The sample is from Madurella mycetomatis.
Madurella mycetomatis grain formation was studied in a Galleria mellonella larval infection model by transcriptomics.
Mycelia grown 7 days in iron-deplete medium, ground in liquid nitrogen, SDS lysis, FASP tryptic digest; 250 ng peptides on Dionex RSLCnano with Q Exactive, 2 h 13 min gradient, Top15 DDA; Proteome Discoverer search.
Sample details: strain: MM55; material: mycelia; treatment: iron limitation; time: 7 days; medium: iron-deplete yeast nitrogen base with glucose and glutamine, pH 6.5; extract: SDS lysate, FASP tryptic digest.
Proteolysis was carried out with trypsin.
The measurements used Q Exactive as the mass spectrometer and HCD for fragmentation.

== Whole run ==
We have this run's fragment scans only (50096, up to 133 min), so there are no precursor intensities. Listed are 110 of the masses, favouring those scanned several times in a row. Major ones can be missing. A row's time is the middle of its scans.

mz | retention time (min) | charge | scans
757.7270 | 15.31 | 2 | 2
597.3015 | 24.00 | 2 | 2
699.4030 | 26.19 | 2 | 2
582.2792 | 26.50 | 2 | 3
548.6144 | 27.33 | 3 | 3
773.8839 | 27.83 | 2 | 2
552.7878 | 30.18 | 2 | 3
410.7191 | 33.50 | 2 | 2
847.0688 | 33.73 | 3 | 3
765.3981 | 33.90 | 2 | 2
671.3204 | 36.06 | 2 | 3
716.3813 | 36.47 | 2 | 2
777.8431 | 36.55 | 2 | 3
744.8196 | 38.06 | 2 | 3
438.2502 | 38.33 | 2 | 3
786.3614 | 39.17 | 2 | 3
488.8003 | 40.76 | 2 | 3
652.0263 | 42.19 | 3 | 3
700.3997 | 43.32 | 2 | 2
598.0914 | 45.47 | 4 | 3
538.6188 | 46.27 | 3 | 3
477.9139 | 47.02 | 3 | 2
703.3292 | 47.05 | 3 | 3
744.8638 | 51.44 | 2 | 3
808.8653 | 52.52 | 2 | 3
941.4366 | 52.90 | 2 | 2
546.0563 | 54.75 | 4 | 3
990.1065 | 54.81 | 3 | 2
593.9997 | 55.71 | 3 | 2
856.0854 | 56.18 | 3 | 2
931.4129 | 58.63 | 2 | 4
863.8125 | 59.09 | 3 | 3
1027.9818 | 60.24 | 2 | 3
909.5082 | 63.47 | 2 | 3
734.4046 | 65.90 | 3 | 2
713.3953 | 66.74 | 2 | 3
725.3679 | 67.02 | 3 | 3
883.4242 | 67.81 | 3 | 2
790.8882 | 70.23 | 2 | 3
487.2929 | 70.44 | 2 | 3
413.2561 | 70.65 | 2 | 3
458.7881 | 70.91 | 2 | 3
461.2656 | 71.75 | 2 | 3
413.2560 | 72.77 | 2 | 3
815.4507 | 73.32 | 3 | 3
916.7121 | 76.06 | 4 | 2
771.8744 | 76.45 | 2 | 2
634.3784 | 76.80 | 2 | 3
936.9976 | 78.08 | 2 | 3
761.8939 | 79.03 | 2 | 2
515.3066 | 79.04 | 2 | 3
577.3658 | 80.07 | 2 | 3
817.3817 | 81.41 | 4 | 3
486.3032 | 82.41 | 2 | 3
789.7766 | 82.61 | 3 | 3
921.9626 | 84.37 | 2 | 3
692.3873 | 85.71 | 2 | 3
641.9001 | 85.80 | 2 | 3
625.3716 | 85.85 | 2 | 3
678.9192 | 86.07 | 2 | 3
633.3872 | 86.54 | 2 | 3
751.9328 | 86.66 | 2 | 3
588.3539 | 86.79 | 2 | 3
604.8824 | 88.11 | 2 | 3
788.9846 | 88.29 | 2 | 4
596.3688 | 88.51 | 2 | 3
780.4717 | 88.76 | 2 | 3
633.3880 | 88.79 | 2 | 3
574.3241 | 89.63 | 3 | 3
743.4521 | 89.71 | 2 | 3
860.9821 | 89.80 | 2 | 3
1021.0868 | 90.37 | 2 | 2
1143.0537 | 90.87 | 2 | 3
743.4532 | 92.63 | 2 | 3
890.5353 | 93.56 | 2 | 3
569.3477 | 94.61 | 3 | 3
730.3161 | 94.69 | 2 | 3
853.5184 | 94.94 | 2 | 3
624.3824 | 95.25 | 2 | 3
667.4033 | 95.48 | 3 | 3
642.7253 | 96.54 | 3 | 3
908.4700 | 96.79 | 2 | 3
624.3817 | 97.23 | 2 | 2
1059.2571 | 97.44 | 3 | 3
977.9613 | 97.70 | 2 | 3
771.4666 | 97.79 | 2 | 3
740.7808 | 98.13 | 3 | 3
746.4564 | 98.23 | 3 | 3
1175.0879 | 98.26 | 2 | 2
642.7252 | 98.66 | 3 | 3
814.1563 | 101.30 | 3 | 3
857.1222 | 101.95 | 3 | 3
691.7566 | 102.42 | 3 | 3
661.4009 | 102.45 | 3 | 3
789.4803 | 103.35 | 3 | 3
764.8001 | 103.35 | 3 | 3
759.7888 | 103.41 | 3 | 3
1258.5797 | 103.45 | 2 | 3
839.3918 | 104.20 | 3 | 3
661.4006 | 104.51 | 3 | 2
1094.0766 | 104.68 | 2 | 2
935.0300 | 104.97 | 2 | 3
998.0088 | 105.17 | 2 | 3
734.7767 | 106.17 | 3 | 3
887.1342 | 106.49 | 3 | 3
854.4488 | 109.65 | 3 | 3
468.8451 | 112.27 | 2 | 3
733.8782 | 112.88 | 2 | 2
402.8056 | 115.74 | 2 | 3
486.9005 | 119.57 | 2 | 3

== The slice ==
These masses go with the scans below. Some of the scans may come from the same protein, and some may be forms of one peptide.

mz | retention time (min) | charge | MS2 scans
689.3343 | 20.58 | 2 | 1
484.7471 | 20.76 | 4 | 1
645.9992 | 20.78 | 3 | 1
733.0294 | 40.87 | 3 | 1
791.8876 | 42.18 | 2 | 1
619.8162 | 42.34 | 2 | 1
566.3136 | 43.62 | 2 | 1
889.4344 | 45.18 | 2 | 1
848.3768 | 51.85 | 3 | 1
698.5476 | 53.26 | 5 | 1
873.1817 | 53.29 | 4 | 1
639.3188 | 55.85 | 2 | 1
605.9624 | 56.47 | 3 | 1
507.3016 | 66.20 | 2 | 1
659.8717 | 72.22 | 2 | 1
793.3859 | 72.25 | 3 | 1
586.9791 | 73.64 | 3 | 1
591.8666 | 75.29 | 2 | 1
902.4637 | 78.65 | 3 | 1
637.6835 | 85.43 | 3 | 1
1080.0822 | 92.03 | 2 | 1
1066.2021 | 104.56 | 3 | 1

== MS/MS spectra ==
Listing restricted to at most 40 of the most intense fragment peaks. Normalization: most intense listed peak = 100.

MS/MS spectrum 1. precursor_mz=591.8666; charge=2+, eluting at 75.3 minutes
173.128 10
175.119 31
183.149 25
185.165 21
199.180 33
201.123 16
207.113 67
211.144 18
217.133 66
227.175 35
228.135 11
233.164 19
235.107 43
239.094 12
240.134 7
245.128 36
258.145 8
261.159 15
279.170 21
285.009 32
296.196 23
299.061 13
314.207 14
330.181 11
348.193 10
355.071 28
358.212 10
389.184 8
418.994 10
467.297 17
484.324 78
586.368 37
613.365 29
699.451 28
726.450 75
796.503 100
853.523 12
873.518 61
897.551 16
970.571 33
Assigned peaks:
- y1 +R, 175.12
- y4 +PLV, 484.32
- y5 +E, 613.37
- y6 +L, 726.45
- y7 +F, 873.52
- y8 +P, 970.57
- y4-17, 467.30
- a2, 185.17
- internal PFL, 358.21
Proposed peptides:
1) LVPFLEPLVR [almost certain]

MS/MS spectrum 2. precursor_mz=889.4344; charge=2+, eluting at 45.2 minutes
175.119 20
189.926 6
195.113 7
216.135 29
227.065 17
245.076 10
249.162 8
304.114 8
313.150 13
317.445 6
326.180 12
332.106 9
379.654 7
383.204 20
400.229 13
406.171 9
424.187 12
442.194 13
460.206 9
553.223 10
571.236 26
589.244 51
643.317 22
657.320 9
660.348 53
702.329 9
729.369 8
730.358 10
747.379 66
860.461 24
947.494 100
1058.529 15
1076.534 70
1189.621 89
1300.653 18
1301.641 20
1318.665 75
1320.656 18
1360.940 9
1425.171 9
Assigned peaks:
- y1 +R, 175.12
- y4 +GPA, 400.23
- y6 +PY, 660.35
- y7 +S, 747.38
- y8 +I, 860.46
- y9 +S, 947.49
- y10 +E, 1076.53
- y11 +L, 1189.62
- y12 +E, 1318.67
- b2 +[Acetyl]-SD, 245.08
- b3 +S, 332.11
- b4 +K, 460.21
- b5 +E, 589.24
- b6 +L, 702.33
- y3-17, 326.18
- y4-17, 383.20
- y6-17, 643.32
- y7-18, 729.37
- y7-17, 730.36
- y10-18, 1058.53
- y12-18, 1300.65
- y12-17, 1301.64
- b2-18, 227.07
- b4-18, 442.19
- b5-18, 571.24
- a3, 304.11
- internal SK, 216.14
Proposed peptides:
1) [Acetyl]-SDSKELESISPYGPAR [almost certain]

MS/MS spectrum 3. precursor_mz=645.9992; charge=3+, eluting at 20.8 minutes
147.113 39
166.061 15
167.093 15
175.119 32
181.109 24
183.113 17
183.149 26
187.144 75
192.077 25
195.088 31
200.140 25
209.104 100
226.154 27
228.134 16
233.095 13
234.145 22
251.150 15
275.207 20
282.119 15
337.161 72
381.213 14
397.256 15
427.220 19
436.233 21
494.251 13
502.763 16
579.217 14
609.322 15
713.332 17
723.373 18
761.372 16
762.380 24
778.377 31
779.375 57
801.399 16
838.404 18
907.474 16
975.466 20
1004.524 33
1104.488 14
Assigned peaks:
- y1 +K, 147.11
- y3 +HL, 397.26
- y6 +NPD, 723.37
- y7 +D, 838.40
- y8 +H, 975.47
- b2 +AH, 209.10
- b3 +Q, 337.16
- b4 +V, 436.23
- a2, 181.11
- internal PITD, 427.22
Proposed peptides:
1) AHQVPITDVHDNPDHLK [highly likely]

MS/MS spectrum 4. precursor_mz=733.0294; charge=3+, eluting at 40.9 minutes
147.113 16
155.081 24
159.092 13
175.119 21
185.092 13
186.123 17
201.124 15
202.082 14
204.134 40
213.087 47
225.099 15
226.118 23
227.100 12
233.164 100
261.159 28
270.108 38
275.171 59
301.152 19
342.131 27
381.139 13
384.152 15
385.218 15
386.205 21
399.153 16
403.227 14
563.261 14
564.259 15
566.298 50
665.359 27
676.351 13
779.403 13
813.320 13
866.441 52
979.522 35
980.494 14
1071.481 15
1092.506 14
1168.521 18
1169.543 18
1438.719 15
Assigned peaks:
- y1 +K, 147.11
- y2 +G, 204.13
- y3 +A, 275.17
- y4 +Q, 403.23
- y5 +Y, 566.30
- y6 +V, 665.36
- y7 +N, 779.40
- y8 +S, 866.44
- y9 +L, 979.52
- b2 +LF, 261.16
- y2-18, 186.12
- y4-18, 385.22
- y4-17, 386.21
- a2, 233.16
- internal GP, 155.08
- internal PD-28, 185.09
- internal LS, 201.12
- internal SN, 202.08
- internal PD, 213.09
- internal GPD, 270.11
- internal SNV, 301.15
- internal PDE, 342.13
- internal GPDE, 399.15
Proposed peptides:
1) LFGPDETESNKLSNVYQAGK [almost certain]

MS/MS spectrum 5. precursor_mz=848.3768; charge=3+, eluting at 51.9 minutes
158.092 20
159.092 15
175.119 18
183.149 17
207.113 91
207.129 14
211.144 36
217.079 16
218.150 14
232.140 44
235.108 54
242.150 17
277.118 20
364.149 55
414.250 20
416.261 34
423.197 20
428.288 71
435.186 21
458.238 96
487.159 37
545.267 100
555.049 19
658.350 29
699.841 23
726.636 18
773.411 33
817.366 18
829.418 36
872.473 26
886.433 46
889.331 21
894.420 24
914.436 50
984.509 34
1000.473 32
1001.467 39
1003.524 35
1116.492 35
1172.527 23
Assigned peaks:
- y1 +R, 175.12
- y2 +G, 232.14
- y4 +PE, 458.24
- y5 +S, 545.27
- y6 +L, 658.35
- y8 +GN, 829.42
- y9 +G, 886.43
- y10 +N, 1000.47
- b3 +KVW, 414.25
- b7, 894.42
- y1-17, 158.09
- b2-17, 211.14
- imm(W), 159.09
Proposed peptides:
1) KVWMGEYFEEDENGGNLSPEGR [highly likely]

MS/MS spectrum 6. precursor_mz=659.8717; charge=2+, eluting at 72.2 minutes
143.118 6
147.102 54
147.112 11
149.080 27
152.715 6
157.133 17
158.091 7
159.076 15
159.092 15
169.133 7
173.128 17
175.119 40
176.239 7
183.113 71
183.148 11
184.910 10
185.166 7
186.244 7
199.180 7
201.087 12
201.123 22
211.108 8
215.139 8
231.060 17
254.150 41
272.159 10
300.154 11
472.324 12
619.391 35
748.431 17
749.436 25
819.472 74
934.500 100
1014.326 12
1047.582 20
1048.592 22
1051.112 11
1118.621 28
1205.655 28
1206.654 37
Assigned peaks:
- y1 +R, 175.12
- y4 +ALI, 472.32
- y5 +F, 619.39
- y6 +E, 748.43
- y7 +A, 819.47
- y8 +D, 934.50
- y9 +L, 1047.58
- y10 +A, 1118.62
- y11 +S, 1205.66
- b2 +IS, 201.12
- b3 +A, 272.16
- y1-17, 158.09
- b2-18, 183.11
- b3-18, 254.15
- a2, 173.13
- internal SA, 159.08
- internal AE, 201.09
- internal ALD, 300.15
- y9 isotope, 1048.59
- y11 isotope, 1206.65
Proposed peptides:
1) ISALDAEFALIR [almost certain]

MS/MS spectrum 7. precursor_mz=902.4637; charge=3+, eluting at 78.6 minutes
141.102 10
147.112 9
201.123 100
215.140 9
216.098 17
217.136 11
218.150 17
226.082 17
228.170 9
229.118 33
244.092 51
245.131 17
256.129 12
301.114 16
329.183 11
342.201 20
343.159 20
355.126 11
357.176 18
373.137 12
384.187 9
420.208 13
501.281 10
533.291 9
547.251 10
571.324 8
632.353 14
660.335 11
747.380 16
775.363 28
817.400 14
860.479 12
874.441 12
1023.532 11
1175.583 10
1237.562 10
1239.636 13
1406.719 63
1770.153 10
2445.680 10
Assigned peaks:
- y1 +K, 147.11
- y2 +A, 218.15
- y4 +SD, 420.21
- y5 +I, 533.29
- y6 +V, 632.35
- y7 +D, 747.38
- y8 +L, 860.48
- y9 +Y, 1023.53
- y13, 1406.72
- b2 +DI, 229.12
- b3 +N, 343.16
- y16-17^2+, 874.44
- a2, 201.12
- internal SQ, 216.10
- internal IM-28, 217.14
- internal NE-18, 226.08
- internal VK, 228.17
- internal NE, 244.09
- internal IM, 245.13
- internal PAS, 256.13
- internal NEG, 301.11
- internal DII, 342.20
- internal INE, 357.18
- internal EGAD, 373.14
- internal PASQ, 384.19
- internal PASQY, 547.25
- internal PASQYL, 660.34
Proposed peptides:
1) DINEGADIIMVKPASQYLDVISDAK [highly likely]

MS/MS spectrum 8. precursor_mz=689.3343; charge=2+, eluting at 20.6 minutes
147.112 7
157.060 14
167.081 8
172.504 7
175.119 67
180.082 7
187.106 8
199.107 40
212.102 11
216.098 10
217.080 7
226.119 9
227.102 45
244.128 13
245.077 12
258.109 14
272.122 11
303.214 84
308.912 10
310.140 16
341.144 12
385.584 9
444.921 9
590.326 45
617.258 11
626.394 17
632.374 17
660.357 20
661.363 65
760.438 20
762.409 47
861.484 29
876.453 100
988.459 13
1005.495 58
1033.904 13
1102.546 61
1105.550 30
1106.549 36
Assigned peaks:
- y1 +R, 175.12
- y5, 590.33
- y6 +A, 661.36
- y7 +T, 762.41
- y8 +N, 876.45
- y9 +E, 1005.50
- y10 +P, 1102.55
- b2-18, 157.06
- b3-18, 258.11
- internal TP, 199.11
- internal NT, 216.10
- internal PE, 227.10
- internal PEN, 341.14
Proposed peptides:
1) SSTPENTASSLQR [almost certain]

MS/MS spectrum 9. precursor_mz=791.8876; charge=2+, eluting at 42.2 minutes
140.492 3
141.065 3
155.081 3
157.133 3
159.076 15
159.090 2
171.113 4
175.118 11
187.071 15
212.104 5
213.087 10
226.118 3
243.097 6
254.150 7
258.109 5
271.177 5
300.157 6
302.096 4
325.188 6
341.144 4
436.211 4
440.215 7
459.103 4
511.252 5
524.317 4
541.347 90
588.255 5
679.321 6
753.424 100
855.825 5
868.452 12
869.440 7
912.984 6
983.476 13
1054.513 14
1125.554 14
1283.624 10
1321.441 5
Assigned peaks:
- y1 +R, 175.12
- y5, 541.35
- y7 +PD, 753.42
- y8 +D, 868.45
- y9 +D, 983.48
- y10 +A, 1054.51
- y11 +A, 1125.55
- y13 +GT, 1283.62
- b2 +DA, 187.07
- b3 +L, 300.16
- y2-17, 271.18
- y5-17, 524.32
- b5-18, 440.22
- b6-18, 511.25
- a2, 159.08
- internal GP, 155.08
- internal LG, 171.11
- internal DP, 213.09
- internal GPV, 254.15
- internal AAD, 258.11
- internal ADD, 302.10
Proposed peptides:
1) DALGTAADDPDGPVIR [almost certain]

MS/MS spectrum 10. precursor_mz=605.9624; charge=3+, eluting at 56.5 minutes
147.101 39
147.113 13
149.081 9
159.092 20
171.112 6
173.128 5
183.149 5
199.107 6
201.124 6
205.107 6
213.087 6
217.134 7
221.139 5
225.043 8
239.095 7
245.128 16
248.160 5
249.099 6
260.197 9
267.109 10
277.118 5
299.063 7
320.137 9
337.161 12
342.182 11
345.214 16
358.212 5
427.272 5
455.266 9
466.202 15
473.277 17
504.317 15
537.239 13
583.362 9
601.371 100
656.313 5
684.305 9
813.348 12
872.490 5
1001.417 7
Assigned peaks:
- y1 +K, 147.11
- y2 +L, 260.20
- y4 +PF, 504.32
- y5 +P, 601.37
- y8 +GVD, 872.49
- b3 +AQH, 337.16
- b4 +E, 466.20
- b5 +A, 537.24
- b6 +F, 684.31
- b7 +E, 813.35
- b9 +MG, 1001.42
- b3-17, 320.14
- a6, 656.31
- internal DP, 213.09
- internal PF-28, 217.13
- internal PF, 245.13
- internal HE-18, 249.10
- internal HE, 267.11
- internal FE, 277.12
- internal PPF, 342.18
- internal PFL, 358.21
- internal PPFL, 455.27
Proposed peptides:
1) AQHEAFEMGVDPPFLK [almost certain]

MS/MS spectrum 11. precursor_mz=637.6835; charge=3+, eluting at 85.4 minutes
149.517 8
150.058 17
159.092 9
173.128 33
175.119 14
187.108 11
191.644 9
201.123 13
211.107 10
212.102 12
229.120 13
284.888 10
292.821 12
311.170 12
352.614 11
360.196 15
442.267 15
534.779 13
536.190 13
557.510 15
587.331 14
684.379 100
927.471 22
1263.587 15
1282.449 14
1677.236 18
Assigned peaks:
- y1 +R, 175.12
- y3 +AN, 360.20
- y5 +NI, 587.33
- y6 +P, 684.38
- y9 +GAD, 927.47
- b2 +SI, 201.12
- a2, 173.13
- internal EV-18, 211.11
- internal PN, 212.10
- internal EV, 229.12
- internal IISQ, 442.27
Proposed peptides:
1) SIISQLLEVGADPNIANR with an M+1 precursor [highly likely]

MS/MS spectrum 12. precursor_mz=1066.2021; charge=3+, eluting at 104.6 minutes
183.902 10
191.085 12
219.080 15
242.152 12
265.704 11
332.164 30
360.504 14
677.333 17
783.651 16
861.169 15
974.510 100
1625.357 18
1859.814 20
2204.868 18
Assigned peaks:
- y5, 677.33
- y8 +PSL, 974.51
- b2 +SM, 219.08
- b3 +L, 332.16
- a2, 191.09
Proposed peptides:
1) SMLIYPLFISDQDDEEVLIPSLPNQYR with an M+1 precursor [about even]

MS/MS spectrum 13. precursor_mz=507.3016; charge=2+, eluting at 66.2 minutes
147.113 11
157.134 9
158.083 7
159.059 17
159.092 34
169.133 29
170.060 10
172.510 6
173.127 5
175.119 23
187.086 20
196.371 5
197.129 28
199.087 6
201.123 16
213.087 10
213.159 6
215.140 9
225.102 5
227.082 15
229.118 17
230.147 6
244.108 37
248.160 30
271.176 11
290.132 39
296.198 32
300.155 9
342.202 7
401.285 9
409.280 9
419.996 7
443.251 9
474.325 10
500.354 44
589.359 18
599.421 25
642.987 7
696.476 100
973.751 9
Assigned peaks:
- y1 +R, 175.12
- y3 +IL, 401.29
- y4 +V, 500.35
- y5 +V, 599.42
- y6 +P, 696.48
- y2-17, 271.18
- a2, 290.13
- internal PV-28, 169.13
- internal PV, 197.13
- internal VI, 213.16
- internal PVV, 296.20
- internal PVVI, 409.28
- imm(W), 159.09
Proposed peptides:
1) MWPVVILR [almost certain]

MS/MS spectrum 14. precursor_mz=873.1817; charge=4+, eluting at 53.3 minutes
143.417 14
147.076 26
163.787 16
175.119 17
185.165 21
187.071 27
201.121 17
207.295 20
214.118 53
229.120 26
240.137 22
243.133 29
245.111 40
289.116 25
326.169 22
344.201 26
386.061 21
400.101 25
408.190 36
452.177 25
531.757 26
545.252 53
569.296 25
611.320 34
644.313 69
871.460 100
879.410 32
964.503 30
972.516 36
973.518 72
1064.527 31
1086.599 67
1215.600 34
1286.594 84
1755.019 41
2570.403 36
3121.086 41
Assigned peaks:
- y3 +C[Carbamidomethyl]TK, 408.19
- y4 +H, 545.25
- y5 +V, 644.31
- y11, 1286.59
- b3 +SSN, 289.12
- b4 +Y, 452.18
- b21^2+, 1215.60
- a2, 147.08
Proposed peptides:
1) SSNYVNVIVADKQEHLQYLPMEDAVVHC[Carbamidomethyl]TK with an M+2 precursor [about even]

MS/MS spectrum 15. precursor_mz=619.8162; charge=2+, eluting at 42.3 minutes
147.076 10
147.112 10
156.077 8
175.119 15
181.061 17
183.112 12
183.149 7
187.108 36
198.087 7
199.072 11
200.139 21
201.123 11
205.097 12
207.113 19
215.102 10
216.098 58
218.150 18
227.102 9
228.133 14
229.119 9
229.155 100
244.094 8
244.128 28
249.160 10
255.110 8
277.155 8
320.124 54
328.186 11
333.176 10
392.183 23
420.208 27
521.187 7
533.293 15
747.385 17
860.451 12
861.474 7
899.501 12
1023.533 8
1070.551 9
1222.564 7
Relative to scan 7, this peptide measures about 1466.75 Da lighter. Shared peaks include scan 7's y1, y2, y4, y5, y7 and y9.
Assigned peaks:
- y1 +K, 147.11
- y2 +A, 218.15
- y3 +D, 333.18
- y4 +S, 420.21
- y5 +I, 533.29
- y7 +DV, 747.39
- y9 +YL, 1023.53
- b2 +SQ, 216.10
- y2-18, 200.14
- y2-17, 201.12
- b2-18, 198.09
- b2-17, 199.07
- internal LDV, 328.19
- internal YLD, 392.18
Proposed peptides:
1) SQYLDVISDAK [almost certain]

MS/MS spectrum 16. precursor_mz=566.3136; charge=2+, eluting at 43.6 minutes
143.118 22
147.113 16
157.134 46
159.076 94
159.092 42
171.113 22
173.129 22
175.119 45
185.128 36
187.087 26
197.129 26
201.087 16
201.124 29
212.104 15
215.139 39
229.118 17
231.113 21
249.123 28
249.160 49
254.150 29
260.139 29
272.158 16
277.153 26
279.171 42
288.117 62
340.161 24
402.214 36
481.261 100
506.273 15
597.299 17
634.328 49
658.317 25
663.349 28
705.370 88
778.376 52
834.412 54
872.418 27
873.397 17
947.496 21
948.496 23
Assigned peaks:
- y1 +R, 175.12
- y4 +SPF, 506.27
- y6 +GA, 634.33
- y7 +A, 705.37
- y8 +E, 834.41
- y9 +I, 947.50
- b2 +AL, 185.13
- y3-17, 402.21
- a2, 157.13
- y9 isotope, 948.50
Proposed peptides:
1) ALIEAGASPFR [highly likely]

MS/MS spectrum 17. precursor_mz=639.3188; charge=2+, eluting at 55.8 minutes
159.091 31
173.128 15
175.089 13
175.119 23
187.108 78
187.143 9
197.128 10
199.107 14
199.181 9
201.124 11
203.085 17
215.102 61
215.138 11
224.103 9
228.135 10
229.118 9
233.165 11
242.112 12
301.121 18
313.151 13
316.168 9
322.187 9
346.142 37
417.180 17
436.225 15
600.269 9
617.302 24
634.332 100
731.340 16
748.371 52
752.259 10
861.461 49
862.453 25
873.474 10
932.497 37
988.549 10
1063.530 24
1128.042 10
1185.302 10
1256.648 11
Assigned peaks:
- y1 +R, 175.12
- y2 +F, 322.19
- y3 +N, 436.23
- y5 +PT, 634.33
- y6 +N, 748.37
- y7 +L, 861.46
- y8 +A, 932.50
- y9 +M, 1063.53
- b2 +DV, 215.10
- b3 +M, 346.14
- b4 +A, 417.18
- y5-17, 617.30
- y6-17, 731.34
- a2, 187.11
- internal MA-28, 175.09
- internal PT, 199.11
- internal MA, 203.09
- internal LN, 228.14
- internal NPT, 313.15
- internal MAL, 316.17
Proposed peptides:
1) DVMALNPTNFR [almost certain]

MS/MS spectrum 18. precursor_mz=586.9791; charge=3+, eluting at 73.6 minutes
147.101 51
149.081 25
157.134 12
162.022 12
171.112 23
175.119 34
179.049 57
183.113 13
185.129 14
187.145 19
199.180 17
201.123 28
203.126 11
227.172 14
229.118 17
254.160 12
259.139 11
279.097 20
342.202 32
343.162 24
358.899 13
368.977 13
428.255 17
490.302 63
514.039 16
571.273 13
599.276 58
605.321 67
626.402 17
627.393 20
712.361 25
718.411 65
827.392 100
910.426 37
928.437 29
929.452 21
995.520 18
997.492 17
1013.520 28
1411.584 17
Assigned peaks:
- y1 +R, 175.12
- y4 +TLT, 490.30
- y5 +D, 605.32
- y6 +L, 718.41
- b2 +RP, 254.16
- b5 +ESE, 599.28
- b6 +L, 712.36
- b7 +D, 827.39
- b8 +T, 928.44
- y2-17, 259.14
- b8-18, 910.43
- internal LD-28, 201.12
- internal LD, 229.12
- internal LLD, 342.20
Proposed peptides:
1) RPESELDTLLDTLTR [almost certain]

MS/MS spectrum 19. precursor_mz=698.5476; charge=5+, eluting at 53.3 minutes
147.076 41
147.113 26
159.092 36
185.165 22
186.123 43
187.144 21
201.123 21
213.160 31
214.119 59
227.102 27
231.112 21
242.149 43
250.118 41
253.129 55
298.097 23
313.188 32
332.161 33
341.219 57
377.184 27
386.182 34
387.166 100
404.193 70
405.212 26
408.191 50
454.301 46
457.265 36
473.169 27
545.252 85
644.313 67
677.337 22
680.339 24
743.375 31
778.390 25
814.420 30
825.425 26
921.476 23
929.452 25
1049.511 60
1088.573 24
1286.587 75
Assigned peaks:
- y1 +K, 147.11
- y3 +C[Carbamidomethyl]T, 408.19
- y4 +H, 545.25
- y5 +V, 644.31
- y7 +AV, 814.42
- y8 +D, 929.45
- y11 +PME, 1286.59
- a2, 147.08
- internal VNV, 313.19
- internal NYV, 377.18
- internal LQY, 405.21
- internal PMED, 473.17
Proposed peptides:
1) SSNYVNVIVADKQEHLQYLPMEDAVVHC[Carbamidomethyl]TK with an M+1 precursor [highly likely]

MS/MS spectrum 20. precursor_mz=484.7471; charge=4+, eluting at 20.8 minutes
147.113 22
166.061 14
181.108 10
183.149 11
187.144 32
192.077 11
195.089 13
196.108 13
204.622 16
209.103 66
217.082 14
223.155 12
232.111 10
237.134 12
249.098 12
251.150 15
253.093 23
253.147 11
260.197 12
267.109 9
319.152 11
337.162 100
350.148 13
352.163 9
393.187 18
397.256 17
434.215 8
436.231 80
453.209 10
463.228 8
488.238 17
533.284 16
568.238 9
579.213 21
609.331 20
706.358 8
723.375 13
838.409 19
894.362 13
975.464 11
Same neutral mass as scan 3, at another charge and at about the same time. The peaks in common include that scan's b2, b3, b4, y1, y3, y6, y7 and y8.
Assigned peaks:
- y1 +K, 147.11
- y2 +L, 260.20
- y3 +H, 397.26
- y5 +PD, 609.33
- y6 +N, 723.38
- y7 +D, 838.41
- y8 +H, 975.46
- y8^2+, 488.24
- b2 +AH, 209.10
- b3 +Q, 337.16
- b4 +V, 436.23
- b5 +P, 533.28
- y6-17, 706.36
- b3-18, 319.15
- a2, 181.11
- internal TD, 217.08
- internal HL-28, 223.16
- internal VH, 237.13
- internal HL, 251.15
- internal HD, 253.09
- internal PDH, 350.15
- internal DVH, 352.16
- internal TDVH, 453.21
- internal PDHL, 463.23
Proposed peptides:
1) AHQVPITDVHDNPDHLK [almost certain]

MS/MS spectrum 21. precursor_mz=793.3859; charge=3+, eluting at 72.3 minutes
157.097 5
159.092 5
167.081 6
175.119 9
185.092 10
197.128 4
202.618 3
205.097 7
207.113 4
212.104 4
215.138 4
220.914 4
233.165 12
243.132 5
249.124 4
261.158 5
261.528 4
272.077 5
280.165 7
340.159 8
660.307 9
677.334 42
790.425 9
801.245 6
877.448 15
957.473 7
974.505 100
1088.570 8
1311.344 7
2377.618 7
Assigned peaks:
- y1 +R, 175.12
- y5, 677.33
- y6 +L, 790.43
- y7 +S, 877.45
- y8 +P, 974.51
- b2 +FI, 261.16
- y5-17, 660.31
- y8-17, 957.47
- a2, 233.17
- internal PS-28, 157.10
- internal PS-18, 167.08
- internal PS, 185.09
- internal PN, 212.10
- internal PNQ, 340.16
Proposed peptides:
1) FISDQDDEEVLIPSLPNQYR [highly likely]

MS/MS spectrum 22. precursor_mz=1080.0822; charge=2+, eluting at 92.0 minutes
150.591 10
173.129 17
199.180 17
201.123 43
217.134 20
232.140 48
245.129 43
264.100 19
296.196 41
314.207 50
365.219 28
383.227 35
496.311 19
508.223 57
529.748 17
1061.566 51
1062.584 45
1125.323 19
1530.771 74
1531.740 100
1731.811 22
Assigned peaks: none made
Proposed peptides: no peptide assigned

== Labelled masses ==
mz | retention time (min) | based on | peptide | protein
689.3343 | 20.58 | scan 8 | SSTPENTASSLQR | SET domain-containing protein 8 (A0A175VVT4)
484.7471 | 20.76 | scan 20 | AHQVPITDVHDNPDHLK | Phosphoketolase (A0A175WAV5)
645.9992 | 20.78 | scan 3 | AHQVPITDVHDNPDHLK | Phosphoketolase (A0A175WAV5)
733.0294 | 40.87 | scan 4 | LFGPDETESNKLSNVYQAGK | Phosphoketolase (A0A175WAV5)
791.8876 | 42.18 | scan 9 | DALGTAADDPDGPVIR | Delta-aminolevulinic acid dehydratase (A0A175W8J1)
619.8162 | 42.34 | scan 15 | SQYLDVISDAK | Delta-aminolevulinic acid dehydratase (A0A175W8J1)
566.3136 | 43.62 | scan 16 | ALIEAGASPFR | Transcription factor SWI6 (A0A175WEK5)
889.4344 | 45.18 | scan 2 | [Acetyl]-SDSKELESISPYGPAR | Phosphoketolase (A0A175WAV5)
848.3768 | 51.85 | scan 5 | KVWMGEYFEEDENGGNLSPEGR | Phosphoketolase (A0A175WAV5)
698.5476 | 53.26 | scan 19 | SSNYVNVIVADKQEHLQYLPMEDAVVHC[Carbamidomethyl]TK with an M+1 precursor | Phosphoketolase (A0A175WAV5)
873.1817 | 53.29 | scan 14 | SSNYVNVIVADKQEHLQYLPMEDAVVHC[Carbamidomethyl]TK with an M+2 precursor (uncertain) | Phosphoketolase (A0A175WAV5), if the peptide is right
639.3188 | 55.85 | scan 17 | DVMALNPTNFR | Phosphoketolase (A0A175WAV5)
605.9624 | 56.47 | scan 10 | AQHEAFEMGVDPPFLK | Phosphoketolase (A0A175WAV5)
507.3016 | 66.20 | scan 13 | MWPVVILR | Phosphoketolase (A0A175WAV5)
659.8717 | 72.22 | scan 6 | ISALDAEFALIR | SET domain-containing protein 8 (A0A175VVT4)
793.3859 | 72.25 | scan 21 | FISDQDDEEVLIPSLPNQYR | Delta-aminolevulinic acid dehydratase (A0A175W8J1)
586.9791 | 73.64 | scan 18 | RPESELDTLLDTLTR | Transcription factor SWI6 (A0A175WEK5)
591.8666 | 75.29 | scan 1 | LVPFLEPLVR | Delta-aminolevulinic acid dehydratase (A0A175W8J1)
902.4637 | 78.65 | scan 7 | DINEGADIIMVKPASQYLDVISDAK | Delta-aminolevulinic acid dehydratase (A0A175W8J1)
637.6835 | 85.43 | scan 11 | SIISQLLEVGADPNIANR with an M+1 precursor | Transcription factor SWI6 (A0A175WEK5)
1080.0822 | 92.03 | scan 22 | not assigned | -
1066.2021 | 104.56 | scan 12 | SMLIYPLFISDQDDEEVLIPSLPNQYR with an M+1 precursor (uncertain) | Delta-aminolevulinic acid dehydratase (A0A175W8J1), if the peptide is right

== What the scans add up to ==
- Scans 1, 7, 9, 15 and 21: 5 peptides of Delta-aminolevulinic acid dehydratase (MMYC01_203236, A0A175W8J1). These scans cover residues 88-107, 113-122, 141-156 and 294-318 of its 382 residues. Scan 12 may belong here too.
- Scans 2, 3, 4, 5, 10, 13, 17, 19 and 20: 8 peptides of Phosphoketolase (MMYC01_203840, A0A175WAV5). These scans cover residues 2-17, 295-302, 324-340, 422-474, 592-621 and 785-800 of its 819 residues. Scan 14 may belong here too.
- Scans 6 and 8: 2 peptides of SET domain-containing protein 8 (MMYC01_206209, A0A175VVT4). These scans cover residues 159-170 and 402-414 of its 479 residues.
- Scans 11, 16 and 18: 3 peptides of Transcription factor SWI6 (MMYC01_201703, A0A175WEK5). These scans cover residues 419-429, 557-574 and 799-813 of its 840 residues.